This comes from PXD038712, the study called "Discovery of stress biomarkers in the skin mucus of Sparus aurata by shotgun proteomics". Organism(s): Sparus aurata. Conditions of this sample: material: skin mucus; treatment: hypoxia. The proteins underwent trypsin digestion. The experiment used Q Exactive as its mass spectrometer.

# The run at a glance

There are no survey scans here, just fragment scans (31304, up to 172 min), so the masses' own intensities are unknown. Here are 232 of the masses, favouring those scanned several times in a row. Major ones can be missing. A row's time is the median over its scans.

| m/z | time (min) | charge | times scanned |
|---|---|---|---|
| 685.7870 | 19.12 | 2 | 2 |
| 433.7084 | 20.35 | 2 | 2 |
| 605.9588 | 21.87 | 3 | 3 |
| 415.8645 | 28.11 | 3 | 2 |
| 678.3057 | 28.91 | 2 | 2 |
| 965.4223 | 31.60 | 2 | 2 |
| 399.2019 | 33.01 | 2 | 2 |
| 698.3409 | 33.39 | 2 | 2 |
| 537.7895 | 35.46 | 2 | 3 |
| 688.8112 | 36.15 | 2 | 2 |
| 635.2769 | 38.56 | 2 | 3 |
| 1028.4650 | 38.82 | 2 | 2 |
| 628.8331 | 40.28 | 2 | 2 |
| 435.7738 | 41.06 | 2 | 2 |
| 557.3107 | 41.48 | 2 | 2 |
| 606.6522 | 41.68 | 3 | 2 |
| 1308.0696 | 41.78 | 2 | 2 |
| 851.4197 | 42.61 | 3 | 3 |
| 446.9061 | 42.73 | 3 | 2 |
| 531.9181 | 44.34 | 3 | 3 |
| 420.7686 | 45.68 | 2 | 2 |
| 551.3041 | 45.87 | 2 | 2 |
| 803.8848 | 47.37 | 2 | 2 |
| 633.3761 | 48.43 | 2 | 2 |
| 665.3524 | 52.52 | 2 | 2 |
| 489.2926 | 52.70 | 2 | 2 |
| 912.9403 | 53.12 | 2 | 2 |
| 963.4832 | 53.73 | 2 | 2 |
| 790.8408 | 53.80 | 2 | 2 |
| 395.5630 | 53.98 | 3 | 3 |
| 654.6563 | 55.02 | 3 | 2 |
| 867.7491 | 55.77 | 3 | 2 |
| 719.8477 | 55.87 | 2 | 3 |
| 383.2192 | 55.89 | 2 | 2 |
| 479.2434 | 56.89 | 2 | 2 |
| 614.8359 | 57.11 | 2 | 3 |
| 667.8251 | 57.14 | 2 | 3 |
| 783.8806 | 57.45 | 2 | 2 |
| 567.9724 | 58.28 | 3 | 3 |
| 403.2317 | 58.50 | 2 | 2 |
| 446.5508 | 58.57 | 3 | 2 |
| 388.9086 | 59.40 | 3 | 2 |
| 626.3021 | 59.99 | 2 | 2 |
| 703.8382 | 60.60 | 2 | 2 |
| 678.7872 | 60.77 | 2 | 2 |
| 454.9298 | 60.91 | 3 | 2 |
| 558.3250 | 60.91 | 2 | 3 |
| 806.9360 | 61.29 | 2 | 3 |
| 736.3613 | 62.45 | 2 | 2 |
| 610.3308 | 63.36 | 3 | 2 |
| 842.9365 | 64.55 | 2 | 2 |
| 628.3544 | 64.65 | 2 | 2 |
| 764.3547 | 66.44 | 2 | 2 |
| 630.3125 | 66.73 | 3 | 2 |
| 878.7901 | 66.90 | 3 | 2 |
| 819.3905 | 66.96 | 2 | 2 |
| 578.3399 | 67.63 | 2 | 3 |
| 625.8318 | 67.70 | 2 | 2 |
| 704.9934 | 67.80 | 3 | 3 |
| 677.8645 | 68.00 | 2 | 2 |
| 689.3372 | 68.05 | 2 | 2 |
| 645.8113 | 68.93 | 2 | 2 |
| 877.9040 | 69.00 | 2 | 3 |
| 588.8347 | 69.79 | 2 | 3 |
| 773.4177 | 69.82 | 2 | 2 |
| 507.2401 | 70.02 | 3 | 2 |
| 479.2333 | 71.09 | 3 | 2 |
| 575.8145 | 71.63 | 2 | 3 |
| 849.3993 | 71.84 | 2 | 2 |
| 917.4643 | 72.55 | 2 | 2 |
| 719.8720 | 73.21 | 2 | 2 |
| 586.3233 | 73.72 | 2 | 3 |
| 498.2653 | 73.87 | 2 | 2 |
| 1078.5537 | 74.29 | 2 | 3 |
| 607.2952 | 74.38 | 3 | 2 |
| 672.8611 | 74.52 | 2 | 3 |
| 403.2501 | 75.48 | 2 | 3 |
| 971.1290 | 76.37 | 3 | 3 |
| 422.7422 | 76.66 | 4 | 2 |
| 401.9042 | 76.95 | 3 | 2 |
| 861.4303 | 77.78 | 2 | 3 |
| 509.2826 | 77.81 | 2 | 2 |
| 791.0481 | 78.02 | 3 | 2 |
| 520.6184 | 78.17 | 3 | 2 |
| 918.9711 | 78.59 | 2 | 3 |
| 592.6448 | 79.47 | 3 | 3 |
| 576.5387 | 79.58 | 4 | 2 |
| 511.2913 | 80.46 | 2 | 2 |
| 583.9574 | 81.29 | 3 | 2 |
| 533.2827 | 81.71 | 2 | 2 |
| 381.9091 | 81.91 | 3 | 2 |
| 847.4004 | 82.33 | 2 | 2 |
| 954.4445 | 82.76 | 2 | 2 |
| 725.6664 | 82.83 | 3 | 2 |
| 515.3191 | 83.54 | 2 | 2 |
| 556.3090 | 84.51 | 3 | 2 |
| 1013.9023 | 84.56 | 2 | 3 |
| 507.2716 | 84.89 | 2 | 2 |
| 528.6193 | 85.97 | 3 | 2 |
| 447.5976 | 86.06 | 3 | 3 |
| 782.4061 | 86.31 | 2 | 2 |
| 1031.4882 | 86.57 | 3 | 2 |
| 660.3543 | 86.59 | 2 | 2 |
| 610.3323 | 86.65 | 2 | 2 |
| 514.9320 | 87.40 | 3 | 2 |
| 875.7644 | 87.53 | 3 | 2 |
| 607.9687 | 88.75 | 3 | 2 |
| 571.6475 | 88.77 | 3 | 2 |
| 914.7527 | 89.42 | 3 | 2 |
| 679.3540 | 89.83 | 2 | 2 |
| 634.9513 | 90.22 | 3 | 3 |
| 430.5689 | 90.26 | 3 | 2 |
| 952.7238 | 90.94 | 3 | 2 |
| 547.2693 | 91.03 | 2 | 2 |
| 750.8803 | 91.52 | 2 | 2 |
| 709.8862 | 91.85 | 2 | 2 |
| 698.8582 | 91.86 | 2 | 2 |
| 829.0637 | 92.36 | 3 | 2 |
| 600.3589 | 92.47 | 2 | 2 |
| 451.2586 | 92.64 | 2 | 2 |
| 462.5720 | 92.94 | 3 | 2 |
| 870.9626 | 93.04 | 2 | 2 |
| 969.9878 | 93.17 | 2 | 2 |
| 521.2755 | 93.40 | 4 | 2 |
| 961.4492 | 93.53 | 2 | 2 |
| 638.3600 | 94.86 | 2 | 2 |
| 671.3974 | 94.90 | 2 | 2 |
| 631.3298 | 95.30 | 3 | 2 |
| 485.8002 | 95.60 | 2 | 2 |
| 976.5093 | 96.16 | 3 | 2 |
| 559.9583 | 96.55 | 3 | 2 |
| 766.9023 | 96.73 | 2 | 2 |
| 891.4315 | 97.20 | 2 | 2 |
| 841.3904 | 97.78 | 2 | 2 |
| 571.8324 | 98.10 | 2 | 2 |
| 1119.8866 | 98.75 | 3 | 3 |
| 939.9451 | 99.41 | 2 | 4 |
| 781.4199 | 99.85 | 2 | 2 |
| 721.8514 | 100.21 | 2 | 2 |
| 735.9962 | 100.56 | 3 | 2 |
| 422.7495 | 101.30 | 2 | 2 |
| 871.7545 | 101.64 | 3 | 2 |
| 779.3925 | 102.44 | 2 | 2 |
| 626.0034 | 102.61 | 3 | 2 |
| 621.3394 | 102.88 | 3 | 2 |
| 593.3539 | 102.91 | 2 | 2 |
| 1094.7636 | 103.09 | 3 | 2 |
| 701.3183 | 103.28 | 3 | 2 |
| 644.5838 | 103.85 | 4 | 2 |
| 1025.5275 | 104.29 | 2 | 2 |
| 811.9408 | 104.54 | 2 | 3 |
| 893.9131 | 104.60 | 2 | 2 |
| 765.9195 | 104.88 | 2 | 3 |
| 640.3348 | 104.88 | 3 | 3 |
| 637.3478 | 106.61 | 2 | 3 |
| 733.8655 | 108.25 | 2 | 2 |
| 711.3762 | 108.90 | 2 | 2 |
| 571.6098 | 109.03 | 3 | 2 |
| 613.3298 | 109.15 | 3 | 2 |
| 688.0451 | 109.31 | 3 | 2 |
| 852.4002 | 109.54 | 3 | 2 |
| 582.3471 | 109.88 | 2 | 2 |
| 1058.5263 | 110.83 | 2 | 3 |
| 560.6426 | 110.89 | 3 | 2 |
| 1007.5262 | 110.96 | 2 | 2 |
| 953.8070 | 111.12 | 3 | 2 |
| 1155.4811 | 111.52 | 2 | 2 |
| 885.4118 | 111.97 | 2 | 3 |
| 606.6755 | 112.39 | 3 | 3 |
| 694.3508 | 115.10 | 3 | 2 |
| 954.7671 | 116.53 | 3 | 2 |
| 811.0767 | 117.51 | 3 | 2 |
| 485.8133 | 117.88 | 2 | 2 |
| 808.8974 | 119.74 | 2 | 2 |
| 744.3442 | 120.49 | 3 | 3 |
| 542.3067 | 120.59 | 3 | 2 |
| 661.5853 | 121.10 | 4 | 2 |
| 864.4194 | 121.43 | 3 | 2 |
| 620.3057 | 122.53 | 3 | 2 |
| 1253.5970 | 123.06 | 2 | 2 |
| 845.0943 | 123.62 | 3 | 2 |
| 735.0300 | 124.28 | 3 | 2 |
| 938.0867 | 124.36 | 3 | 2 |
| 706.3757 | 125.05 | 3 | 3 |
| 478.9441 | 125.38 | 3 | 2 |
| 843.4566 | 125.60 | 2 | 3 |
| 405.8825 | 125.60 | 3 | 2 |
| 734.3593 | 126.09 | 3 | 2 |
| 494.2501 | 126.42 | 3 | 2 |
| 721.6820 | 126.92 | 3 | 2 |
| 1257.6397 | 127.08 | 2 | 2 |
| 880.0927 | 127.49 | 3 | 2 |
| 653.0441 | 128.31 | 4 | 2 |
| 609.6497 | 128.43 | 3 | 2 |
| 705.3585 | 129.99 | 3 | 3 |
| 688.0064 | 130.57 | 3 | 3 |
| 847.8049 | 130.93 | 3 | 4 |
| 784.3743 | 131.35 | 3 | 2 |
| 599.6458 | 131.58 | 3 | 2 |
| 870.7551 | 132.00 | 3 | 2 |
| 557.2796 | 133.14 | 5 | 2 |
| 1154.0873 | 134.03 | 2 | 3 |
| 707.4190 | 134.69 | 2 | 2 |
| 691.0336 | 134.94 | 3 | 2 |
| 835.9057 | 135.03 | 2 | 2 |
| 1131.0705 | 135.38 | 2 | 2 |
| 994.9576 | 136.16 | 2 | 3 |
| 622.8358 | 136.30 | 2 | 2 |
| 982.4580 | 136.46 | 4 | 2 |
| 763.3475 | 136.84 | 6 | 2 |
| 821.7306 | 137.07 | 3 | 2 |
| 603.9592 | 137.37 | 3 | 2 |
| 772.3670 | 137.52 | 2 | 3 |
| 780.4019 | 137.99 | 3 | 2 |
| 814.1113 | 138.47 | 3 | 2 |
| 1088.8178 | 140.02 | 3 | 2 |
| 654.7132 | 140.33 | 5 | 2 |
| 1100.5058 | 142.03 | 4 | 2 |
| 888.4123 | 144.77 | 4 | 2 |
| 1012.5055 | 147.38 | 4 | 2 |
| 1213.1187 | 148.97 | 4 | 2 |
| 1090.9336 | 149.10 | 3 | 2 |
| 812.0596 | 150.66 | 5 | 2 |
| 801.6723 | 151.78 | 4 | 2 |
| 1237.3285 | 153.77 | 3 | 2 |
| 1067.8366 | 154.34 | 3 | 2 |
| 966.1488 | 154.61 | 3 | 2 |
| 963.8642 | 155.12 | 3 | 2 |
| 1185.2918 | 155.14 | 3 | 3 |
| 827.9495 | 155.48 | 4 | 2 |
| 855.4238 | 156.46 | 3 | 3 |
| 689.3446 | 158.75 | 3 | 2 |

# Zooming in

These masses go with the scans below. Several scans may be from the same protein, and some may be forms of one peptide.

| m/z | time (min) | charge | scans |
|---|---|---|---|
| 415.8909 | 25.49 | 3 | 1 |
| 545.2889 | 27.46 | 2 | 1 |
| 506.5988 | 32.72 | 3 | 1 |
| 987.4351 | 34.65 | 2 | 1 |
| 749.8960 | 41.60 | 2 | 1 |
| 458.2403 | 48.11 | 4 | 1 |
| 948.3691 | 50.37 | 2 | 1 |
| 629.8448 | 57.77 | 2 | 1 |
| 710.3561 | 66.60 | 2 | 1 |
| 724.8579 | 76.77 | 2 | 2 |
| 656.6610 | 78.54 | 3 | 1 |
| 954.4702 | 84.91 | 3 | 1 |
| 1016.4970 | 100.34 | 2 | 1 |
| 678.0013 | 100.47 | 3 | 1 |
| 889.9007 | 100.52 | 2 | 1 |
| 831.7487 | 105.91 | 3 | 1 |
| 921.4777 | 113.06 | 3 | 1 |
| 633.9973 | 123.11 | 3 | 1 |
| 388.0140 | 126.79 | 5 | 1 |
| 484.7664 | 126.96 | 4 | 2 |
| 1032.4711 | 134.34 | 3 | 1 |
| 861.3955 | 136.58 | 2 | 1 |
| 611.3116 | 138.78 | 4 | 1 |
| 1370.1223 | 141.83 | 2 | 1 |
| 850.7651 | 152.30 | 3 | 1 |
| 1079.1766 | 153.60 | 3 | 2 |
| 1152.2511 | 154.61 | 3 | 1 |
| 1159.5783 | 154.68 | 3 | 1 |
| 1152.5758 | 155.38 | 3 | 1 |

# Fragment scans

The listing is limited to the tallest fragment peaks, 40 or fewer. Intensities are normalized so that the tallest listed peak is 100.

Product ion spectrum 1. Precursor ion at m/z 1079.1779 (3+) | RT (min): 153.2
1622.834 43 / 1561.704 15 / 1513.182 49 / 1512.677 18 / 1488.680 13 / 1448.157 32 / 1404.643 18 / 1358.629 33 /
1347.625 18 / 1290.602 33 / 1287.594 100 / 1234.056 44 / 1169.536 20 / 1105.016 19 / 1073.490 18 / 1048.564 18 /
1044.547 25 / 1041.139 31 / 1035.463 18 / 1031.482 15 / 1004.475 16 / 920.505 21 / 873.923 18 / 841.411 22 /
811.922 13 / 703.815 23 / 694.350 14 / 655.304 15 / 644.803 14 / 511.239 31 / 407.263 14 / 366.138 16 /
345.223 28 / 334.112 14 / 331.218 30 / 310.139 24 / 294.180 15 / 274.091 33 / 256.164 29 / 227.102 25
Likeliest peptide: not identified

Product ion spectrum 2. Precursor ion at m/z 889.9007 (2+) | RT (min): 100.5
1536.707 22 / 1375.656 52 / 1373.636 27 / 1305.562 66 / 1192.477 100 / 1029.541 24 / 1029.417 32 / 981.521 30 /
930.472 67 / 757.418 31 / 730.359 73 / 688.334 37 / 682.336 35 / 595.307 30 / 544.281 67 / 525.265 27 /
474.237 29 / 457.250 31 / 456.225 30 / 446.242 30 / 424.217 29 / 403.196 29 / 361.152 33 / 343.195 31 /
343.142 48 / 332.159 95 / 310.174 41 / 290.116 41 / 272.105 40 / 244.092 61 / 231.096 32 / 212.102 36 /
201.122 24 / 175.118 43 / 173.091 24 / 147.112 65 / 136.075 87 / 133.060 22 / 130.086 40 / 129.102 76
Likeliest peptide: MGTALIYDEEMTNYK, very high
Protein: Histone deacetylase 10 (hdac10, A0A671YS73)
Explained peaks:
| m/z | ion |
|---|---|
| 147.11 | y1+ |
| 310.17 | y2+ |
| 424.22 | y3+ |
| 525.27 | y4+ |
| 1029.42 | y8+ |
| 1192.48 | y9+ |
| 1305.56 | y10+ |
| 290.12 | b3+ |
| 361.15 | b4+ |
| 474.24 | b5+ |
| 129.10 | y1-H2O+ |
| 130.09 | y1-NH3+ |
| 272.11 | b3-H2O+ |
| 343.14 | b4-H2O+ |
| 456.23 | b5-H2O+ |
| 446.24 | a5+ |
| 173.09 | int. TA |
| 343.20 | int. GTAL |
| 136.08 | imm. Y |

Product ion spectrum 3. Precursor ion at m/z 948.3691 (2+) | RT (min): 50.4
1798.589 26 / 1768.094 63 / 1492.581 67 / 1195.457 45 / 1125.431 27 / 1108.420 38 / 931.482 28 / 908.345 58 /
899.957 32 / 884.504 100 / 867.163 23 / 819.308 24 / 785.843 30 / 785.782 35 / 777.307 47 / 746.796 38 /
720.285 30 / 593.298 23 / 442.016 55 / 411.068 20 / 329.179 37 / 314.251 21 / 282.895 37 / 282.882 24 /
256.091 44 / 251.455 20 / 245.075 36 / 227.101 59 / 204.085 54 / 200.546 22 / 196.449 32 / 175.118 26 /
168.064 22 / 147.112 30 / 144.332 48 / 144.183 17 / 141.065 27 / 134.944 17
Likeliest peptide: GTDEPEASAEMGPDDDMK as its M+1 isotope, high
Protein: SAFB-like, transcription modulator (SLTM, A0A671YC78)
Explained peaks:
| m/z | ion |
|---|---|
| 147.11 | y1+ |
| 720.29 | y6+ |
| 777.31 | y7+ |
| 908.35 | y8+ |
| 1108.42 | y10+ |
| 1195.46 | y11+ |
| 1492.58 | y14+ |
| 746.80 | y14++ |
| 141.07 | b2-H2O+ |
| 256.09 | b3-H2O+ |

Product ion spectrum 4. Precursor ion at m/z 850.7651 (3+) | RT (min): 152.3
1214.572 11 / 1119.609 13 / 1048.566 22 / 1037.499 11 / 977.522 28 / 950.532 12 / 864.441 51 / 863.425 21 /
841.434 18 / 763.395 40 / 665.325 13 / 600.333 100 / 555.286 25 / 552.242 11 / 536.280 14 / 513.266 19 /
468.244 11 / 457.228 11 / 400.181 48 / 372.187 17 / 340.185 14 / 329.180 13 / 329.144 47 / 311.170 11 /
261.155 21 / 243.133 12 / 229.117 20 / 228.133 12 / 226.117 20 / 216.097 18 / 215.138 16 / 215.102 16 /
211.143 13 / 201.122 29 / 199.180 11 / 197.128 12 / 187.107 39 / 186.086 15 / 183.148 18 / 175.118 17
Likeliest peptide: DVNALSQILTDTC[Carbamidomethyl]AALTYPLENK, very high
Protein: Ecm29 proteasome adaptor and scaffold (ECPAS, A0A671YKB3)
Explained peaks:
| m/z | ion |
|---|---|
| 261.16 | y2+ |
| 600.33 | y5+ |
| 763.40 | y6+ |
| 864.44 | y7+ |
| 977.52 | y8+ |
| 1048.57 | y9+ |
| 1119.61 | y10+ |
| 215.10 | b2+ |
| 329.14 | b3+ |
| 400.18 | b4+ |
| 513.27 | b5+ |
| 841.43 | b8+ |
| 372.19 | y3-H2O+ |
| 187.11 | a2+ |
| 183.15 | int. PL-CO |
| 186.09 | int. NA |
| 197.13 | int. LT-H2O |
| 201.12 | int. LS |
| 211.14 | int. PL |
| 215.14 | int. LT |
| 216.10 | int. SQ |
| 243.13 | int. LE |
| 311.17 | int. LSQ-H2O |
| 329.18 | int. LSQ |
| 340.19 | int. PLE |

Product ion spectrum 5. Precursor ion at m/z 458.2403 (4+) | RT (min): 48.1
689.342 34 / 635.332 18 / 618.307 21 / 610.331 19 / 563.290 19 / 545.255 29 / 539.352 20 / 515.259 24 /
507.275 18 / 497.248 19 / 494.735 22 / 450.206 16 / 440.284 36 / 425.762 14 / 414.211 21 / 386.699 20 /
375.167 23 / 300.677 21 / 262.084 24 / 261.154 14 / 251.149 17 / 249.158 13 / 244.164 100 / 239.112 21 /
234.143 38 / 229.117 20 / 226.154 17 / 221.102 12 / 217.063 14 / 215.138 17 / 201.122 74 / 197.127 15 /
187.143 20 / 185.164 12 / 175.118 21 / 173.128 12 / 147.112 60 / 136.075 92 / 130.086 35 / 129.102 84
Likeliest peptide: YIHTLLTSEHQSSVSK, very high
Protein: Ecm29 proteasome adaptor and scaffold (ECPAS, A0A671YKB3)
Explained peaks:
| m/z | ion |
|---|---|
| 147.11 | y1+ |
| 234.14 | y2+ |
| 507.28 | y5+ |
| 635.33 | y6+ |
| 386.70 | y7++ |
| 494.74 | y9++ |
| 545.26 | y10++ |
| 414.21 | b3+ |
| 515.26 | b4+ |
| 129.10 | y1-H2O+ |
| 130.09 | y1-NH3+ |
| 618.31 | y6-NH3+ |
| 497.25 | b4-H2O+ |
| 610.33 | b5-H2O+ |
| 249.16 | a2+ |
| 136.08 | imm. Y |

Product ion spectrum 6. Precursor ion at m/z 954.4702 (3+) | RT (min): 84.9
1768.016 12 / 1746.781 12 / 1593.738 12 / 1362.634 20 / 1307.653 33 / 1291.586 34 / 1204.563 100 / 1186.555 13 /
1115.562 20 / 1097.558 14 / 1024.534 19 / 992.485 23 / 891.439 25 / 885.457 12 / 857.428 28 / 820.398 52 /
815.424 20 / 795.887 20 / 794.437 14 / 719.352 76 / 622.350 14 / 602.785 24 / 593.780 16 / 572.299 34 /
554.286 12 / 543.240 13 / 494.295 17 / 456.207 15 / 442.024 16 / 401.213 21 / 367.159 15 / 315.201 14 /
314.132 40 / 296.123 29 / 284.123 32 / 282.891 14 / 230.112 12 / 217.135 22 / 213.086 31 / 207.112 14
Likeliest peptide: AYSPPSLVQTAPDTAASPDTATPTSDATK, high
Protein: Sterile alpha motif domain containing 4B (SAMD4B, A0A671UN03)
Explained peaks:
| m/z | ion |
|---|---|
| 719.35 | y7+ |
| 820.40 | y8+ |
| 891.44 | y9+ |
| 992.49 | y10+ |
| 1204.56 | y12+ |
| 602.79 | y12++ |
| 1291.59 | y13+ |
| 1362.63 | y14+ |
| 1746.78 | y18+ |
| 815.42 | b8+ |
| 1115.56 | b11+ |
| 1186.56 | y12-H2O+ |
| 593.78 | y12-H2O++ |
| 1097.56 | b11-H2O+ |
| 207.11 | a2+ |
| 213.09 | int. PD |
| 230.11 | int. QT |
| 284.12 | int. APD |
| 296.12 | int. PDT-H2O |
| 314.13 | int. PDT |
| 456.21 | int. PDTAA |
| 494.30 | int. PPSLV |
| 543.24 | int. PDTAAS |
| 622.35 | int. PPSLVQ |

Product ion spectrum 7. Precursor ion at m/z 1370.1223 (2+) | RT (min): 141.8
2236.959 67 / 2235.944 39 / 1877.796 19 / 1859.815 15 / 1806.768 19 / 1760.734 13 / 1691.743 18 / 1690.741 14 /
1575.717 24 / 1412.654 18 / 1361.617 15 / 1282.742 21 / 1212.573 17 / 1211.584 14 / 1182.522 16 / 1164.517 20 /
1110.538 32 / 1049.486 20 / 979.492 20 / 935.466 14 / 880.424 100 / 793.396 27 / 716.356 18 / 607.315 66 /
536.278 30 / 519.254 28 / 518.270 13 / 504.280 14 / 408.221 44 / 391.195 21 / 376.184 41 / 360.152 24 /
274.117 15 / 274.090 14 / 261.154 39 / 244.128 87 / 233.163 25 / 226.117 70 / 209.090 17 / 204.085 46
Likeliest peptide: IFDKPDFADDYSNTMVSWAQFNK, very high
Protein: Signal transducer and activator of transcription (stat6, A0A671XTV0)
Explained peaks:
| m/z | ion |
|---|---|
| 261.15 | y2+ |
| 408.22 | y3+ |
| 536.28 | y4+ |
| 607.32 | y5+ |
| 793.40 | y6+ |
| 880.42 | y7+ |
| 979.49 | y8+ |
| 1110.54 | y9+ |
| 1211.58 | y10+ |
| 1412.65 | y12+ |
| 1575.72 | y13+ |
| 1690.74 | y14+ |
| 2235.94 | y19+ |
| 1182.52 | y20++ |
| 376.18 | b3+ |
| 504.28 | b4+ |
| 716.36 | b6+ |
| 1049.49 | b9+ |
| 1164.52 | b10+ |
| 1760.73 | b15+ |
| 1859.82 | b16+ |
| 244.13 | y2-NH3+ |
| 391.20 | y3-NH3+ |
| 518.27 | y4-H2O+ |
| 519.25 | y4-NH3+ |
| 233.16 | a2+ |
| 274.12 | int. SW |
| 360.15 | int. PDF |
| 1691.74 | y14+ M+1 |
| 2236.96 | y19+ M+1 |

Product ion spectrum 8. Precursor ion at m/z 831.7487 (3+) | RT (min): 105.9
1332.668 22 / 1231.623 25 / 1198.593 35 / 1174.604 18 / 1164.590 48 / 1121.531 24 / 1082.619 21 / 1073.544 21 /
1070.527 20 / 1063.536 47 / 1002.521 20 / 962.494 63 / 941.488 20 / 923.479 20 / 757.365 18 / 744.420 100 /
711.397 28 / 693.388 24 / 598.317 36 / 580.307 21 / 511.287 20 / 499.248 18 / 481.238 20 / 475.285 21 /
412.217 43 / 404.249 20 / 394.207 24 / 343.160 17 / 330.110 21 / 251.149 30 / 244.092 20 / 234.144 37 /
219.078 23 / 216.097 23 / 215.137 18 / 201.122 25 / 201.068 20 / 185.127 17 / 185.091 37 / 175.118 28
Likeliest peptide: GPVGTSVLTEEQMTTMSPTAAAVSK, very high
Protein: Nucleoprotein TPR (TPR, A0A671WMD6)
Explained peaks:
| m/z | ion |
|---|---|
| 234.14 | y2+ |
| 404.25 | y4+ |
| 475.29 | y5+ |
| 744.42 | y8+ |
| 962.49 | y10+ |
| 1063.54 | y11+ |
| 1164.59 | y12+ |
| 412.22 | b5+ |
| 499.25 | b6+ |
| 598.32 | b7+ |
| 711.40 | b8+ |
| 941.49 | b10+ |
| 1070.53 | b11+ |
| 1198.59 | b12+ |
| 394.21 | b5-H2O+ |
| 481.24 | b6-H2O+ |
| 580.31 | b7-H2O+ |
| 693.39 | b8-H2O+ |
| 923.48 | b10-H2O+ |
| 185.09 | int. SP |
| 201.07 | int. MS-H2O |
| 215.14 | int. LT |
| 219.08 | int. MS |
| 511.29 | int. PTAAAV |

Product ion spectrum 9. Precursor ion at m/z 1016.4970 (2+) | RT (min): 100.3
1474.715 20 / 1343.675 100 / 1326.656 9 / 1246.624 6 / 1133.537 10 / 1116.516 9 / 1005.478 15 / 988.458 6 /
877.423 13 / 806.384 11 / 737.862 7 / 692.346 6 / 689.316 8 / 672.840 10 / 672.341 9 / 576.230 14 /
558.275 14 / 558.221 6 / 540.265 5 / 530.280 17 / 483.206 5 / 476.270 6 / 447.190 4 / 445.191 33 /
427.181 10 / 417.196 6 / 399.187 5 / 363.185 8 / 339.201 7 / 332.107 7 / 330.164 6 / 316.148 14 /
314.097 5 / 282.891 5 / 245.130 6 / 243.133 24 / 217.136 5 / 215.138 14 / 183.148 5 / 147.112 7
Likeliest peptide: LESDIMPLQQANSELSEK, very high
Protein: Nucleoprotein TPR (TPR, A0A671WMD6)
Explained peaks:
| m/z | ion |
|---|---|
| 147.11 | y1+ |
| 363.19 | y3+ |
| 476.27 | y4+ |
| 692.35 | y6+ |
| 806.38 | y7+ |
| 877.42 | y8+ |
| 1005.48 | y9+ |
| 1133.54 | y10+ |
| 1246.62 | y11+ |
| 1343.68 | y12+ |
| 672.34 | y12++ |
| 1474.72 | y13+ |
| 737.86 | y13++ |
| 243.13 | b2+ |
| 330.16 | b3+ |
| 445.19 | b4+ |
| 558.28 | b5+ |
| 689.32 | b6+ |
| 988.46 | y9-NH3+ |
| 1116.52 | y10-NH3+ |
| 1326.66 | y12-NH3+ |
| 427.18 | b4-H2O+ |
| 540.27 | b5-H2O+ |
| 215.14 | a2+ |
| 417.20 | a4+ |
| 530.28 | a5+ |
| 217.14 | int. IM-CO |
| 245.13 | int. IM |
| 314.10 | int. ESD-H2O |
| 316.15 | int. SDI |
| 332.11 | int. ESD |
| 339.20 | int. PLQ |
| 447.19 | int. SDIM |
| 672.84 | y12++ M+1 |

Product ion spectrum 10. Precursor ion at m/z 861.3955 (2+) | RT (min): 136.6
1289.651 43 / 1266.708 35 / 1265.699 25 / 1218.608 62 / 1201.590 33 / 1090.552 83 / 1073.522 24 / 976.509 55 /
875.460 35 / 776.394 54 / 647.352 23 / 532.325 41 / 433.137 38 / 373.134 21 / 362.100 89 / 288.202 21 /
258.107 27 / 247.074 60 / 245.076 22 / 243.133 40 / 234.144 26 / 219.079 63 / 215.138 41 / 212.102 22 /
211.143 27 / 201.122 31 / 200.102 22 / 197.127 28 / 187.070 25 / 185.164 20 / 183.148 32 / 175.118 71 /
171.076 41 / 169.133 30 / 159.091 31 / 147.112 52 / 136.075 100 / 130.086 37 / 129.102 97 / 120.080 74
Likeliest peptide: DMDAAQNTVEDLMLR, very high
Protein: Uncharacterized LOC115589785 (LOC115589785, A0A671TPH1)
Explained peaks:
| m/z | ion |
|---|---|
| 175.12 | y1+ |
| 288.20 | y2+ |
| 532.33 | y4+ |
| 647.35 | y5+ |
| 776.39 | y6+ |
| 875.46 | y7+ |
| 976.51 | y8+ |
| 1090.55 | y9+ |
| 1218.61 | y10+ |
| 1289.65 | y11+ |
| 247.07 | b2+ |
| 362.10 | b3+ |
| 433.14 | b4+ |
| 1073.52 | y9-NH3+ |
| 1201.59 | y10-NH3+ |
| 219.08 | a2+ |
| 187.07 | int. DA |
| 200.10 | int. AQ |
| 201.12 | int. TV |
| 245.08 | int. ED |
| 258.11 | int. DAA |

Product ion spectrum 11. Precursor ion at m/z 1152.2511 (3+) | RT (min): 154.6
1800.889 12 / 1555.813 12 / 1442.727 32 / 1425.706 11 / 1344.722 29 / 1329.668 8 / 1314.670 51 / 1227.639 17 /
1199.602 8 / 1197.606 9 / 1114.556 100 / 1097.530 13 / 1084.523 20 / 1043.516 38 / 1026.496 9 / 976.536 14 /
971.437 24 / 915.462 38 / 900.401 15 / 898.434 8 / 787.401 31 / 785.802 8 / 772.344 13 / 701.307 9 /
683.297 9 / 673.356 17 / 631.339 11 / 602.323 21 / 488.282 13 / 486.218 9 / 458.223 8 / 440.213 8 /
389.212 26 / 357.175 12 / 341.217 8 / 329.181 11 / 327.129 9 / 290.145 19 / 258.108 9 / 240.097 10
Likeliest peptide: VEQESQAQALLDQTINMLQSIAQQNANVVDR, very high
Protein: Signal transducer and activator of transcription (stat6, A0A671XTV0)
Explained peaks:
| m/z | ion |
|---|---|
| 290.15 | y2+ |
| 389.21 | y3+ |
| 488.28 | y4+ |
| 602.32 | y5+ |
| 673.36 | y6+ |
| 787.40 | y7+ |
| 915.46 | y8+ |
| 1043.52 | y9+ |
| 1114.56 | y10+ |
| 1227.64 | y11+ |
| 1314.67 | y12+ |
| 1442.73 | y13+ |
| 1555.81 | y14+ |
| 1800.89 | y16+ |
| 357.18 | b3+ |
| 486.22 | b4+ |
| 701.31 | b6+ |
| 772.34 | b7+ |
| 900.40 | b8+ |
| 971.44 | b9+ |
| 1084.52 | b10+ |
| 1197.61 | b11+ |
| 898.43 | y8-NH3+ |
| 1026.50 | y9-NH3+ |
| 1097.53 | y10-NH3+ |
| 1425.71 | y13-NH3+ |
| 683.30 | b6-H2O+ |
| 329.18 | a3+ |
| 458.22 | a4+ |
| 240.10 | int. EQ-H2O |
| 258.11 | int. EQ |

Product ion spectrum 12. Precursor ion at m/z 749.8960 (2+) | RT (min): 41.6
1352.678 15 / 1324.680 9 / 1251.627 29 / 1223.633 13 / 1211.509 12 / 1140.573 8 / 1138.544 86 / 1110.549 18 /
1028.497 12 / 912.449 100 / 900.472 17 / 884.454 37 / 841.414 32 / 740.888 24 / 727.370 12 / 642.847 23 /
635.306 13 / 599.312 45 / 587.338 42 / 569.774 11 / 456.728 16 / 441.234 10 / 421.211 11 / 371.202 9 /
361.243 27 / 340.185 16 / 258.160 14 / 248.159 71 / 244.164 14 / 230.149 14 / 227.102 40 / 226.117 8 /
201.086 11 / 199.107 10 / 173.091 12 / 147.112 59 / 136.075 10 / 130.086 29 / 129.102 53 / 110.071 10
Likeliest peptide: VDRLDGANAPELTK, very high
Protein: Glutaredoxin 3 (GLRX3, A0A671W679)
Explained peaks:
| m/z | ion |
|---|---|
| 147.11 | y1+ |
| 248.16 | y2+ |
| 361.24 | y3+ |
| 587.34 | y5+ |
| 900.47 | y9+ |
| 642.85 | y12++ |
| 371.20 | b3+ |
| 599.31 | b5+ |
| 727.37 | b7+ |
| 841.41 | b8+ |
| 421.21 | b8++ |
| 912.45 | b9+ |
| 456.73 | b9++ |
| 1138.54 | b11+ |
| 569.77 | b11++ |
| 1251.63 | b12+ |
| 1352.68 | b13+ |
| 129.10 | y1-H2O+ |
| 130.09 | y1-NH3+ |
| 230.15 | y2-H2O+ |
| 884.45 | a9+ |
| 1110.55 | a11+ |
| 1223.63 | a12+ |
| 1324.68 | a13+ |
| 740.89 | precursor-H2O++ |
| 199.11 | int. PE-CO |
| 227.10 | int. PE |
| 340.19 | int. PEL |
| 441.23 | int. PELT |

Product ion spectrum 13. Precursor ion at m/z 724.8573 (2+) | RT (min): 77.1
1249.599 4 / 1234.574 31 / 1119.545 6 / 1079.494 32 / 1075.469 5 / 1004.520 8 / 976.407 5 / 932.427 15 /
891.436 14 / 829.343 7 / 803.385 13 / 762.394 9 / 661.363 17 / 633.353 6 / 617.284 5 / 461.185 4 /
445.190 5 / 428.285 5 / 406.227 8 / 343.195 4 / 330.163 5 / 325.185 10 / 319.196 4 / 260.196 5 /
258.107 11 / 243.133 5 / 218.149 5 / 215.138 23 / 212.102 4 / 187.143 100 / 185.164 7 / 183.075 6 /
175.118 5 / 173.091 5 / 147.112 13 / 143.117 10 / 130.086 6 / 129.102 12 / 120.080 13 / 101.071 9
Likeliest peptide: TIDDLEENLSTAK, very high
Protein: a variant or close relative of Tropomyosin 4a (TPM4, A0A671VHR7)
Explained peaks:
| m/z | ion |
|---|---|
| 147.11 | y1+ |
| 218.15 | y2+ |
| 319.20 | y3+ |
| 406.23 | y4+ |
| 633.35 | y6+ |
| 762.39 | y7+ |
| 891.44 | y8+ |
| 1004.52 | y9+ |
| 1119.55 | y10+ |
| 1234.57 | y11+ |
| 215.14 | b2+ |
| 330.16 | b3+ |
| 445.19 | b4+ |
| 129.10 | y1-H2O+ |
| 130.09 | y1-NH3+ |
| 187.14 | a2+ |
| 173.09 | int. TA |
| 243.13 | int. LE |

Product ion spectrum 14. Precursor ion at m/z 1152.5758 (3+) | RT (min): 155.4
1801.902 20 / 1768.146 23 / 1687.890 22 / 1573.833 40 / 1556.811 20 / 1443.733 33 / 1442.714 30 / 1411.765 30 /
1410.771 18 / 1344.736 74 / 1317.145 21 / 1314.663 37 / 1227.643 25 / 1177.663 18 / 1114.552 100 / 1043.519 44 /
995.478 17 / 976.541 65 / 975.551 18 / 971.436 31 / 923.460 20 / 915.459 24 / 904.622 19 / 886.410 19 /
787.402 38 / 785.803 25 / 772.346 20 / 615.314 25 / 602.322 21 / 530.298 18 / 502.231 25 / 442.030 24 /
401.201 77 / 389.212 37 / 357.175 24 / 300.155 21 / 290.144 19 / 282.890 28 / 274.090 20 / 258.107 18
Likeliest peptide: VEQESQAQALLDQTIN[Deamidated]MLQSIAQQNANVVDR, low; alternatively VEQESQAQALLDQTINMLQ[Deamidated]SIAQQNANVVDR, very low; alternatively VEQESQAQALLDQTINMLQSIAQQNANVVDR as its M+1 isotope, very low
Protein: Signal transducer and activator of transcription (stat6, A0A671XTV0)
Explained peaks for the first candidate:
| m/z | ion |
|---|---|
| 290.14 | y2+ |
| 389.21 | y3+ |
| 602.32 | y5+ |
| 787.40 | y7+ |
| 915.46 | y8+ |
| 1043.52 | y9+ |
| 1114.55 | y10+ |
| 1227.64 | y11+ |
| 1314.66 | y12+ |
| 1442.71 | y13+ |
| 357.18 | b3+ |
| 772.35 | b7+ |
| 971.44 | b9+ |

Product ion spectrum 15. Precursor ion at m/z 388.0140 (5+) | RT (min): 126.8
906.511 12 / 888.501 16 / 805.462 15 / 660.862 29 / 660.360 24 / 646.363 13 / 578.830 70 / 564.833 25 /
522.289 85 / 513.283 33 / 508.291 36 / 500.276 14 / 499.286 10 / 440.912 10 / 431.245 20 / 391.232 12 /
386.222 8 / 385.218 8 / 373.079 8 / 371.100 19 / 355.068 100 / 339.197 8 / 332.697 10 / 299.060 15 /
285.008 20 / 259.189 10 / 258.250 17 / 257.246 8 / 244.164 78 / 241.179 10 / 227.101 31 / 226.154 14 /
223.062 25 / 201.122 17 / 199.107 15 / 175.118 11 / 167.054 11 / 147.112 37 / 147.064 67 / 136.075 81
Likeliest peptide: IRDIGHITHLYPEFPK, very high
Protein: Signal transducer and activator of transcription (stat6, A0A671XTV0)
Explained peaks:
| m/z | ion |
|---|---|
| 147.11 | y1+ |
| 244.16 | y2+ |
| 391.23 | y3+ |
| 385.22 | b3+ |
| 805.46 | b7+ |
| 906.51 | b8+ |
| 522.29 | b9++ |
| 578.83 | b10++ |
| 386.22 | b10+++ |
| 660.36 | b11++ |
| 226.15 | y2-H2O+ |
| 888.50 | b8-H2O+ |
| 513.28 | b9-H2O++ |
| 199.11 | int. PE-CO |
| 227.10 | int. PE |
| 136.08 | imm. Y |
| 660.86 | b11++ M+1 |

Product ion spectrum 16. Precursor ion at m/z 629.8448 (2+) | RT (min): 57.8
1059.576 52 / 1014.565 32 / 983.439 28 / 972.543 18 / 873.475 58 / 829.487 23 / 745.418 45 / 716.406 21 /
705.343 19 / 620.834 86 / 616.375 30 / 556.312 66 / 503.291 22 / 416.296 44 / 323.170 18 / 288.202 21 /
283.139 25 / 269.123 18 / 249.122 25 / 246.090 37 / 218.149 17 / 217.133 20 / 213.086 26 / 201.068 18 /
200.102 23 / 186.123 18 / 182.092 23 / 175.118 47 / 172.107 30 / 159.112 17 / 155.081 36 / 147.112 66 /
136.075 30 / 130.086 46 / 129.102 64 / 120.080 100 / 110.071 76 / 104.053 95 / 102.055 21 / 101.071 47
Likeliest peptide: QASVQELQSLR, high
Protein: Nucleoprotein TPR (TPR, A0A671WMD6)
Explained peaks:
| m/z | ion |
|---|---|
| 175.12 | y1+ |
| 288.20 | y2+ |
| 503.29 | y4+ |
| 616.38 | y5+ |
| 745.42 | y6+ |
| 873.48 | y7+ |
| 972.54 | y8+ |
| 1059.58 | y9+ |
| 200.10 | b2+ |
| 182.09 | b2-H2O+ |
| 269.12 | b3-H2O+ |
| 101.07 | a1+ |
| 172.11 | a2+ |
| 620.83 | precursor-H2O++ |
| 102.06 | imm. E |

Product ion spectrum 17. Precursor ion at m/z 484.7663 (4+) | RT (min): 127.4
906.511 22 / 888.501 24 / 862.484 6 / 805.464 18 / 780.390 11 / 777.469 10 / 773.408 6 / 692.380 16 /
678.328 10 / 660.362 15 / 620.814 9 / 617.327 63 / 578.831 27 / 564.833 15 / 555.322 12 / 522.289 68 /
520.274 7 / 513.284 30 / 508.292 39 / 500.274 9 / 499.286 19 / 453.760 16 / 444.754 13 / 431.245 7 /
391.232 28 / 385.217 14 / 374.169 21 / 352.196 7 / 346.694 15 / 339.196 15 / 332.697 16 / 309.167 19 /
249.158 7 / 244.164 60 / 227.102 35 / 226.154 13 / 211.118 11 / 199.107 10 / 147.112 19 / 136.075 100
The same neutral mass as scan 15, in a different charge state. Recurring here: scan 15's b7+, b8+, b9++, b10++, b11++, y1+, y2+ and y3+.
Likeliest peptide: IRDIGHITHLYPEFPK, very high
Protein: Signal transducer and activator of transcription (stat6, A0A671XTV0)
Explained peaks:
| m/z | ion |
|---|---|
| 147.11 | y1+ |
| 244.16 | y2+ |
| 391.23 | y3+ |
| 520.27 | y4+ |
| 617.33 | y5+ |
| 309.17 | y5++ |
| 780.39 | y6+ |
| 385.22 | b3+ |
| 555.32 | b5+ |
| 692.38 | b6+ |
| 346.69 | b6++ |
| 805.46 | b7+ |
| 906.51 | b8+ |
| 453.76 | b8++ |
| 522.29 | b9++ |
| 578.83 | b10++ |
| 660.36 | b11++ |
| 773.41 | b13++ |
| 226.15 | y2-H2O+ |
| 888.50 | b8-H2O+ |
| 444.75 | b8-H2O++ |
| 513.28 | b9-H2O++ |
| 777.47 | a7+ |
| 199.11 | int. PE-CO |
| 227.10 | int. PE |
| 352.20 | int. HIT |
| 374.17 | int. PEF |
| 136.08 | imm. Y |

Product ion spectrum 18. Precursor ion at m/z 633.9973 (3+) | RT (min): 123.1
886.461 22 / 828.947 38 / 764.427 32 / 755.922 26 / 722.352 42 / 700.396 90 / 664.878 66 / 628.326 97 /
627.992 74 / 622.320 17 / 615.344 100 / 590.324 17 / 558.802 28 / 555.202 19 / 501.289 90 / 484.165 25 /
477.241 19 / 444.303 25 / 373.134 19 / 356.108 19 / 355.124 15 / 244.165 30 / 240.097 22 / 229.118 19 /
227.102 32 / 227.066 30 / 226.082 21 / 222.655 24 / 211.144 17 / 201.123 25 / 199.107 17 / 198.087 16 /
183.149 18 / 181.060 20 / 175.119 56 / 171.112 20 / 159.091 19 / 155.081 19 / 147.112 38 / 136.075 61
Likeliest peptide: QDEQAVLDSLELDLRR, very high
Protein: Si:dkey-219e21.4 (si:dkey-219e21.4, A0A671XPJ2)
Explained peaks:
| m/z | ion |
|---|---|
| 175.12 | y1+ |
| 444.30 | y3+ |
| 222.66 | y3++ |
| 501.29 | y8++ |
| 558.80 | y9++ |
| 615.34 | y10++ |
| 664.88 | y11++ |
| 700.40 | y12++ |
| 764.43 | y13++ |
| 828.95 | y14++ |
| 886.46 | y15++ |
| 373.13 | b3+ |
| 226.08 | b2-H2O+ |
| 227.07 | b2-NH3+ |
| 355.12 | b3-H2O+ |
| 356.11 | b3-NH3+ |
| 484.17 | b4-NH3+ |
| 555.20 | b5-NH3+ |
| 627.99 | precursor-H2O+++ |
| 628.33 | precursor-NH3+++ |
| 171.11 | int. AV |
| 201.12 | int. SL |
| 229.12 | int. LD |

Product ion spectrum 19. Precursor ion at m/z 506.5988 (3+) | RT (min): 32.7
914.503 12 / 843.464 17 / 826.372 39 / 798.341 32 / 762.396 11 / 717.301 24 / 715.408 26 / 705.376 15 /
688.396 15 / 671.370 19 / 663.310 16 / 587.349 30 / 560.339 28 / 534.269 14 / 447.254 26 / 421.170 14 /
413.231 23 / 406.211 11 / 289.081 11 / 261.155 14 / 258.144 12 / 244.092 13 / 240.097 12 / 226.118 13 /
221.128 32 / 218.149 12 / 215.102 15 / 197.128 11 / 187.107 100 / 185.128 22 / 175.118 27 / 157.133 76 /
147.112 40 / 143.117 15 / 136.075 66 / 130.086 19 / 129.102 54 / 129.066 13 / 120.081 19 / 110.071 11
Likeliest peptide: DKSEQELQLTQAK, very high
Protein: Nucleoprotein TPR (TPR, A0A671WMD6)
Explained peaks:
| m/z | ion |
|---|---|
| 147.11 | y1+ |
| 218.15 | y2+ |
| 447.25 | y4+ |
| 560.34 | y5+ |
| 688.40 | y6+ |
| 717.30 | b6+ |
| 129.10 | y1-H2O+ |
| 130.09 | y1-NH3+ |
| 671.37 | y6-NH3+ |
| 226.12 | b2-H2O+ |

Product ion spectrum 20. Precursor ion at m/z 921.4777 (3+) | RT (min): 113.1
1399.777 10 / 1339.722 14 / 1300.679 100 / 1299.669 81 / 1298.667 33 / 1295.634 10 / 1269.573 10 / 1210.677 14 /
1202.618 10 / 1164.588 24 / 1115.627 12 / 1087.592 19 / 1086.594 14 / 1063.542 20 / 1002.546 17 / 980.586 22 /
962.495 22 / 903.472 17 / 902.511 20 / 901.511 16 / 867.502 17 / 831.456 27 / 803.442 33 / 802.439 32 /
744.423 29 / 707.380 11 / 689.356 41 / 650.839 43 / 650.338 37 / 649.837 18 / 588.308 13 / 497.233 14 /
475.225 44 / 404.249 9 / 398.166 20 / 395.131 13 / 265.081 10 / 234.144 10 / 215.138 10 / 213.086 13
Against scan 8, this peptide measures about 269.19 Da heavier. Shared peaks include scan 8's y2+, y4+, y8+, y10+, y11+ and y12+. Shifted by that mass: scan 8's b7+ to 867.50 (b9+ here), b8+ to 980.59 (b10+ here), b10+ to 1210.68 (b12+ here), b11+ to 1339.72 (b13+ here).
Likeliest peptide: LRGPVGTSVLTEEQMTTMSPTAAAVSK, high
Protein: Nucleoprotein TPR (TPR, A0A671WMD6)
Explained peaks:
| m/z | ion |
|---|---|
| 234.14 | y2+ |
| 404.25 | y4+ |
| 744.42 | y8+ |
| 831.46 | y9+ |
| 962.50 | y10+ |
| 1063.54 | y11+ |
| 1164.59 | y12+ |
| 1295.63 | y13+ |
| 867.50 | b9+ |
| 980.59 | b10+ |
| 1210.68 | b12+ |
| 1339.72 | b13+ |

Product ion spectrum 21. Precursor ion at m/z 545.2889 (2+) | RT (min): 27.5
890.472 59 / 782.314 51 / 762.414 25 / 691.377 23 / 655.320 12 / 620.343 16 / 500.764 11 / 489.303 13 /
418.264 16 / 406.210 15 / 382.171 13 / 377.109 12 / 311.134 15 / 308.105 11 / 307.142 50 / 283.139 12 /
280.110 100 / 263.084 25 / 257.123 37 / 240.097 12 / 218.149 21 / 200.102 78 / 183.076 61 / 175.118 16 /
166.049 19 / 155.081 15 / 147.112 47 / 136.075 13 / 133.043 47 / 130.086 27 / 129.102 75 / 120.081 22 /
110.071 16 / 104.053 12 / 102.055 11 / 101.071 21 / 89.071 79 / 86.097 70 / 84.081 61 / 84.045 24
Likeliest peptide: AQGAAAMATVAK, very high
Protein: Ecm29 proteasome adaptor and scaffold (ECPAS, A0A671YKB3)
Explained peaks:
| m/z | ion |
|---|---|
| 147.11 | y1+ |
| 218.15 | y2+ |
| 418.26 | y4+ |
| 489.30 | y5+ |
| 620.34 | y6+ |
| 691.38 | y7+ |
| 762.41 | y8+ |
| 890.47 | y10+ |
| 200.10 | b2+ |
| 257.12 | b3+ |
| 129.10 | y1-H2O+ |
| 130.09 | y1-NH3+ |
| 500.76 | y11-H2O++ |
| 183.08 | b2-NH3+ |
| 240.10 | b3-NH3+ |
| 311.13 | b4-NH3+ |
| 382.17 | b5-NH3+ |
| 84.05 | imm. Q-NH3 |
| 84.08 | imm. K-NH3 |
| 101.07 | imm. Q |
| 104.05 | imm. M |

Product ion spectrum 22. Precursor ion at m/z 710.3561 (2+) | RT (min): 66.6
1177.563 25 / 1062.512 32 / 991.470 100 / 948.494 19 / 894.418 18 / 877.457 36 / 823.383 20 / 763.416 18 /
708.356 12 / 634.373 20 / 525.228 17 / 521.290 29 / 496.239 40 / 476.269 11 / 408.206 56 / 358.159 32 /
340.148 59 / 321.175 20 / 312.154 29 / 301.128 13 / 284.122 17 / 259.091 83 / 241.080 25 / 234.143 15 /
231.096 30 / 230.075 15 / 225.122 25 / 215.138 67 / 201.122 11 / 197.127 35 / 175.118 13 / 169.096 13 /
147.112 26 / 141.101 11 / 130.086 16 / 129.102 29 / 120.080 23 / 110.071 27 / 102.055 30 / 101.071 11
Likeliest peptide: ELDNANELLSSSK, high
Protein: Nucleoprotein TPR (TPR, A0A671WMD6)
Explained peaks:
| m/z | ion |
|---|---|
| 147.11 | y1+ |
| 234.14 | y2+ |
| 321.18 | y3+ |
| 408.21 | y4+ |
| 521.29 | y5+ |
| 634.37 | y6+ |
| 763.42 | y7+ |
| 877.46 | y8+ |
| 948.49 | y9+ |
| 1177.56 | y11+ |
| 358.16 | b3+ |
| 129.10 | y1-H2O+ |
| 130.09 | y1-NH3+ |
| 225.12 | b2-H2O+ |
| 340.15 | b3-H2O+ |
| 525.23 | b5-H2O+ |
| 102.06 | a1+ |
| 215.14 | a2+ |
| 201.12 | int. LS |
| 230.08 | int. DN |
Probably co-isolated: EEVAPADMTSLEK [z=2] - b2+ 259.09, y4+ 476.27, y6+ 708.36, y7+ 823.38, y8+ 894.42, y9+ 991.47, y10+ 1062.51

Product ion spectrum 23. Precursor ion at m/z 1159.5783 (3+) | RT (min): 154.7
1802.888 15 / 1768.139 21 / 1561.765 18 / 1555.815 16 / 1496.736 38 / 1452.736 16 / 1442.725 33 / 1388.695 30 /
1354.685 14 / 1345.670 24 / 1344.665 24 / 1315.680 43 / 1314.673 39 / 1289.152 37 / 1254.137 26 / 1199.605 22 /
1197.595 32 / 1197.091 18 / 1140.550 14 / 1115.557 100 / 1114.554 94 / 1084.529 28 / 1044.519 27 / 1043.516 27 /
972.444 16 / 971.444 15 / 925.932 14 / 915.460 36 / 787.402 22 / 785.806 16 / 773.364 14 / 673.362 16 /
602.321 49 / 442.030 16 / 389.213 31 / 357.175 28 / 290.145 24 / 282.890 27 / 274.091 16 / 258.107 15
Compared with scan 11, this peptide measures about 21.98 Da heavier. Shared peaks include scan 11's y6+, y7+, y8+, y9+, y10+, y12+, y13+ and y14+.
Likeliest peptide: VEQESQAQALLDQTINMLQSIAQQNANVVDR and a sodium ion in place of a proton (+21.982 Da), position not fixed by the fragments, high
Protein: Signal transducer and activator of transcription (stat6, A0A671XTV0)
Explained peaks:
| m/z | ion |
|---|---|
| 290.15 | y2+ |
| 389.21 | y3+ |
| 602.32 | y5+ |
| 673.36 | y6+ |
| 787.40 | y7+ |
| 915.46 | y8+ |
| 1043.52 | y9+ |
| 1114.55 | y10+ |
| 1314.67 | y12+ |
| 1442.73 | y13+ |
| 1555.82 | y14+ |
| 1140.55 | y20++ |
| 1197.09 | y21++ |
| 1289.15 | y23++ |
| 1388.70 | y25++ |
| 1452.74 | y26++ |
| 357.18 | b3+ |
| 971.44 | b9+ |
| 1084.53 | b10+ |
| 1197.60 | b11+ |
| 1344.67 | y24-NH3++ |
| 258.11 | int. EQ |
| 972.44 | b9+ M+1 |
| 1044.52 | y9+ M+1 |
| 1115.56 | y10+ M+1 |
| 1315.68 | y12+ M+1 |

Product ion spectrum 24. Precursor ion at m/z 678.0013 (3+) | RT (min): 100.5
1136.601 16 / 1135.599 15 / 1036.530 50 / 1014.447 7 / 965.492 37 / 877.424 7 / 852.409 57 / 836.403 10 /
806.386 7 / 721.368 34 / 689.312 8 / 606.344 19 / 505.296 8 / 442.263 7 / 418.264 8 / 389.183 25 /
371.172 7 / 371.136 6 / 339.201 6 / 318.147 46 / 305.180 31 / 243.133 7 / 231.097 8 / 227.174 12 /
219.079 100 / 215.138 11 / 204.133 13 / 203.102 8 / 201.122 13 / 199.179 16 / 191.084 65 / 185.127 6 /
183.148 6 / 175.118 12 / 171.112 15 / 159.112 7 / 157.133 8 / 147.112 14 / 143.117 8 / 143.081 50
Same neutral mass as scan 9, at another charge and at about the same time. Shared peaks include that scan's b2+, b6+, y1+, y7+ and y8+.
Likeliest peptide: LESDIMPLQQANSELSEK, high
Protein: Nucleoprotein TPR (TPR, A0A671WMD6)
Explained peaks:
| m/z | ion |
|---|---|
| 147.11 | y1+ |
| 806.39 | y7+ |
| 877.42 | y8+ |
| 243.13 | b2+ |
| 689.31 | b6+ |
| 215.14 | a2+ |
Probably co-isolated: SMVALMDTSITGK [z=2] - y2+ 204.13, b2+ 219.08, y3+ 305.18, b3+ 318.15, b4+ 389.18, y4+ 418.26, y5+ 505.30, y6+ 606.34, y7+ 721.37, y8+ 852.41, y9+ 965.49, y10+ 1036.53, y11+ 1135.60

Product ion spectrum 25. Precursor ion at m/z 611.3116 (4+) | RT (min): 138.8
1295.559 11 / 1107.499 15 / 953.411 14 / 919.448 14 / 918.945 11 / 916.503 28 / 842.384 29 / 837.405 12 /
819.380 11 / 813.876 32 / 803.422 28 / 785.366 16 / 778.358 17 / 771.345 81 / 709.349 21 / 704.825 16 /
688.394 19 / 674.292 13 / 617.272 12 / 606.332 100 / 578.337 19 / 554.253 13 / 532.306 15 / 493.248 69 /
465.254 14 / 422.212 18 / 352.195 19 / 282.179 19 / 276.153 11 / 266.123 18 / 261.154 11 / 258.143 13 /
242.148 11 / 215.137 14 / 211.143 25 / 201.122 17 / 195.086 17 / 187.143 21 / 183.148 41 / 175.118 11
Likeliest peptide: GHAGVALPLAFLGMHQAPGPDEEK, very high
Protein: Ecm29 proteasome adaptor and scaffold (ECPAS, A0A671YKB3)
Explained peaks:
| m/z | ion |
|---|---|
| 276.15 | y2+ |
| 617.27 | y5+ |
| 674.29 | y6+ |
| 771.35 | y7+ |
| 842.38 | y8+ |
| 1107.50 | y10+ |
| 554.25 | y10++ |
| 1295.56 | y12+ |
| 704.83 | y13++ |
| 778.36 | y14++ |
| 813.88 | y15++ |
| 918.95 | y17++ |
| 195.09 | b2+ |
| 266.12 | b3+ |
| 422.21 | b5+ |
| 493.25 | b6+ |
| 606.33 | b7+ |
| 352.20 | b8++ |
| 258.14 | y2-H2O+ |
| 953.41 | y9-NH3+ |
| 465.25 | a6+ |
| 578.34 | a7+ |
| 183.15 | int. LP-CO |
| 211.14 | int. LP |
| 282.18 | int. ALP |
| 919.45 | y17++ M+1 |

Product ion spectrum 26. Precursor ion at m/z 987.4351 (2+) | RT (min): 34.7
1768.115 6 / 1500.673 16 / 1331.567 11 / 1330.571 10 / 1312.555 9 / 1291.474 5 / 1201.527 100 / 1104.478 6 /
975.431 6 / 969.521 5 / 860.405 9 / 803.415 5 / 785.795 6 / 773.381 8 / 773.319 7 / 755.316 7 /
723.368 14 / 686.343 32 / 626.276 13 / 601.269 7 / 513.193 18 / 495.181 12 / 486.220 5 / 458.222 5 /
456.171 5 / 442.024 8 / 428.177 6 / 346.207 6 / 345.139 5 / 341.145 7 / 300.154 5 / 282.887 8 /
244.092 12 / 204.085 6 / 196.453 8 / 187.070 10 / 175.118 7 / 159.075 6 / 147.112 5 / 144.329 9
Likeliest peptide: EGTGEGLEPEDSSPQDAQK, very high
Protein: R3H domain containing 2 (R3HDM2, A0A671Y1B7)
Explained peaks:
| m/z | ion |
|---|---|
| 147.11 | y1+ |
| 346.21 | y3+ |
| 686.34 | y6+ |
| 773.38 | y7+ |
| 860.41 | y8+ |
| 975.43 | y9+ |
| 1104.48 | y10+ |
| 1201.53 | y11+ |
| 601.27 | y11++ |
| 1330.57 | y12+ |
| 1500.67 | y14+ |
| 187.07 | b2+ |
| 345.14 | b4+ |
| 1312.56 | y12-H2O+ |
| 456.17 | b5-H2O+ |
| 513.19 | b6-H2O+ |
| 626.28 | b7-H2O+ |
| 755.32 | b8-H2O+ |
| 159.08 | a2+ |
| 244.09 | int. QD |
| 300.15 | int. EGL |
| 341.15 | int. PQD |
| 428.18 | int. SPQD |
| 1331.57 | y12+ M+1 |

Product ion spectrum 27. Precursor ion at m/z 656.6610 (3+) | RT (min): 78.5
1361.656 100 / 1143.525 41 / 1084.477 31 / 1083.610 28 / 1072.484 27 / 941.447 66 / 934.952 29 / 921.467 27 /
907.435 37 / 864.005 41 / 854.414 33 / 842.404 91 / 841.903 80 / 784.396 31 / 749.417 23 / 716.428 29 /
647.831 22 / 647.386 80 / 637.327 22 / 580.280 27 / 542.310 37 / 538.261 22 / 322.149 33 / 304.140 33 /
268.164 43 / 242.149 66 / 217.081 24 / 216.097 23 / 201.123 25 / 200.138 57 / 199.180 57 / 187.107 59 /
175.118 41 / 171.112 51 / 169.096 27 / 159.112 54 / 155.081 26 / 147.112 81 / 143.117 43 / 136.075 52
Likeliest peptide: VSVPSHPEDVGDASLTMVK, high
Protein: Versican core protein (A0A671YAQ8)
Explained peaks:
| m/z | ion |
|---|---|
| 147.11 | y1+ |
| 749.42 | y7+ |
| 921.47 | y9+ |
| 1361.66 | y13+ |
| 841.90 | y16++ |
| 934.95 | y18++ |
| 187.11 | b2+ |
| 169.10 | b2-H2O+ |
| 268.16 | b3-H2O+ |
| 159.11 | a2+ |
| 304.14 | int. PSH-H2O |
| 322.15 | int. PSH |
| 842.40 | y16++ M+1 |

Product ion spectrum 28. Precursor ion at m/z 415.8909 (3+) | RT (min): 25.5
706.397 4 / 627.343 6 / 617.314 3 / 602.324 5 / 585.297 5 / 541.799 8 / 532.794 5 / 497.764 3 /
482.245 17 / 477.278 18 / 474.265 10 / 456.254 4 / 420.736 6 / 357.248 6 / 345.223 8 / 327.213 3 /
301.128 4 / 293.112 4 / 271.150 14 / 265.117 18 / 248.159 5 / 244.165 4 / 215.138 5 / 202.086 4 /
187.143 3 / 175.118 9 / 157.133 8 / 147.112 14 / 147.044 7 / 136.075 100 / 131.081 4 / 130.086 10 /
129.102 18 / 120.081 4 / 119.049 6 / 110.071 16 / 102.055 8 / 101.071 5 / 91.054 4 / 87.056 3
Likeliest peptide: YELGRPPANTK, very high
Protein: 40S ribosomal protein S8 (RPS8, A0A671WHK1)
Explained peaks:
| m/z | ion |
|---|---|
| 147.11 | y1+ |
| 248.16 | y2+ |
| 627.34 | y6+ |
| 420.74 | y8++ |
| 477.28 | y9++ |
| 541.80 | y10++ |
| 293.11 | b2+ |
| 129.10 | y1-H2O+ |
| 130.09 | y1-NH3+ |
| 532.79 | y10-H2O++ |
| 265.12 | a2+ |
| 327.21 | int. LGR |
| 456.25 | int. ELGR |
| 87.06 | imm. N |
| 102.06 | imm. E |
| 136.08 | imm. Y |

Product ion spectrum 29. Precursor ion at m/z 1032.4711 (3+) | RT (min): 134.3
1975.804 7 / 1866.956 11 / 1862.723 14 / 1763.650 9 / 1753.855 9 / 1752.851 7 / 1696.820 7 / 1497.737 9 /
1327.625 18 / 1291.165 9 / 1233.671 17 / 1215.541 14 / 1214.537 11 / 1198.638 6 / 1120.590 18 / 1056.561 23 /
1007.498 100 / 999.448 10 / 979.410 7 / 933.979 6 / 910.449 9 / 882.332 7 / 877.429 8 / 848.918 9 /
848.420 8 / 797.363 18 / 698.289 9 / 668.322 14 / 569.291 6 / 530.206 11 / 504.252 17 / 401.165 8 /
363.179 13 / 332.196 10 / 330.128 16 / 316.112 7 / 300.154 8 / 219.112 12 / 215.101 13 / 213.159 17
Likeliest peptide: DVDAEYYGYRDEDDGVLLPLETQYEK, high
Protein: Pre-mRNA-splicing factor ISY1 homolog (ISY1, A0A671V4E7)
Explained peaks:
| m/z | ion |
|---|---|
| 668.32 | y5+ |
| 797.36 | y6+ |
| 910.45 | y7+ |
| 1007.50 | y8+ |
| 504.25 | y8++ |
| 1120.59 | y9+ |
| 1233.67 | y10+ |
| 215.10 | b2+ |
| 330.13 | b3+ |
| 401.17 | b4+ |
| 530.21 | b5+ |
| 1763.65 | b15+ |
| 882.33 | b15++ |
| 1862.72 | b16+ |
| 1975.80 | b17+ |
| 1214.54 | b21++ |
| 979.41 | b17-H2O++ |
| 213.16 | int. VL |
| 316.11 | int. DAE |
| 569.29 | int. PLETQ |

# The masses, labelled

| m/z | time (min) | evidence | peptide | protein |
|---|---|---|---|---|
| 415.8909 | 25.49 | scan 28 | YELGRPPANTK | RPS8 |
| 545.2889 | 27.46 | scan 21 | AQGAAAMATVAK | ECPAS |
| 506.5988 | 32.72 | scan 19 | DKSEQELQLTQAK | TPR |
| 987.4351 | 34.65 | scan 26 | EGTGEGLEPEDSSPQDAQK | R3HDM2 |
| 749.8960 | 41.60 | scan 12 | VDRLDGANAPELTK | GLRX3 |
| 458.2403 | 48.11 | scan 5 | YIHTLLTSEHQSSVSK | ECPAS |
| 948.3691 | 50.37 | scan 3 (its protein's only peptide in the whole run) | GTDEPEASAEMGPDDDMK as its M+1 isotope | SLTM (rests on one peptide) |
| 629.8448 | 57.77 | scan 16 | QASVQELQSLR | TPR |
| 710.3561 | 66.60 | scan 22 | ELDNANELLSSSK | TPR |
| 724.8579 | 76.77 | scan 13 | TIDDLEENLSTAK | a variant or close relative of TPM4 |
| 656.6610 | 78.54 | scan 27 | VSVPSHPEDVGDASLTMVK | Versican core protein (A0A671YAQ8) |
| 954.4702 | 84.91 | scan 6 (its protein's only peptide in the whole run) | AYSPPSLVQTAPDTAASPDTATPTSDATK | SAMD4B (rests on one peptide) |
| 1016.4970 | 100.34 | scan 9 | LESDIMPLQQANSELSEK | TPR |
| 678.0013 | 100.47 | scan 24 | LESDIMPLQQANSELSEK | TPR |
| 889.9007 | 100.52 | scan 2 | MGTALIYDEEMTNYK | hdac10 |
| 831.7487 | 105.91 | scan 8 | GPVGTSVLTEEQMTTMSPTAAAVSK | TPR |
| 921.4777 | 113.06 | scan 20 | LRGPVGTSVLTEEQMTTMSPTAAAVSK | TPR |
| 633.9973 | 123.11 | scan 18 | QDEQAVLDSLELDLRR | si:dkey-219e21.4 |
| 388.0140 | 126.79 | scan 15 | IRDIGHITHLYPEFPK | stat6 |
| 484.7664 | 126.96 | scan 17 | IRDIGHITHLYPEFPK | stat6 |
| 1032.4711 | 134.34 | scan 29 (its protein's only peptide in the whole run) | DVDAEYYGYRDEDDGVLLPLETQYEK | ISY1 (rests on one peptide) |
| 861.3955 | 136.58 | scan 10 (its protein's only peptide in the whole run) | DMDAAQNTVEDLMLR | Uncharacterized LOC115589785 (A0A671TPH1) (rests on one peptide) |
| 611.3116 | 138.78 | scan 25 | GHAGVALPLAFLGMHQAPGPDEEK | ECPAS |
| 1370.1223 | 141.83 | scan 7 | IFDKPDFADDYSNTMVSWAQFNK | stat6 |
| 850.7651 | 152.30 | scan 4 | DVNALSQILTDTC[Carbamidomethyl]AALTYPLENK | ECPAS |
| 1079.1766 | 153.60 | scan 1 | unlabelled | - |
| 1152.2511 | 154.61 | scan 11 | VEQESQAQALLDQTINMLQSIAQQNANVVDR | stat6 |
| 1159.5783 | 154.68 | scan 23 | VEQESQAQALLDQTINMLQSIAQQNANVVDR + a sodium ion in place of a proton (+21.982 Da) (site open) | stat6 |
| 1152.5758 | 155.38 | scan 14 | VEQESQAQALLDQTIN[Deamidated]MLQSIAQQNANVVDR (modification uncertain) | stat6 |

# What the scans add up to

- Scans 4, 5, 21 and 25: 4 peptides of Ecm29 proteasome adaptor and scaffold (ECPAS, A0A671YKB3). These scans cover residues 624-639, 1471-1494, 1542-1553 and 1758-1780 of its 1847 residues.
- Scans 7, 11, 14, 15, 17 and 23: 3 peptides of Signal transducer and activator of transcription (stat6, A0A671XTV0). These scans cover residues 53-83, 504-526 and 628-643 of its 759 residues.
- Scans 8, 9, 16, 19, 20, 22 and 24: 6 peptides of Nucleoprotein TPR (TPR, A0A671WMD6). These scans cover residues 319-358, 1244-1256, 1260-1277 and 1431-1441 of its 2277 residues.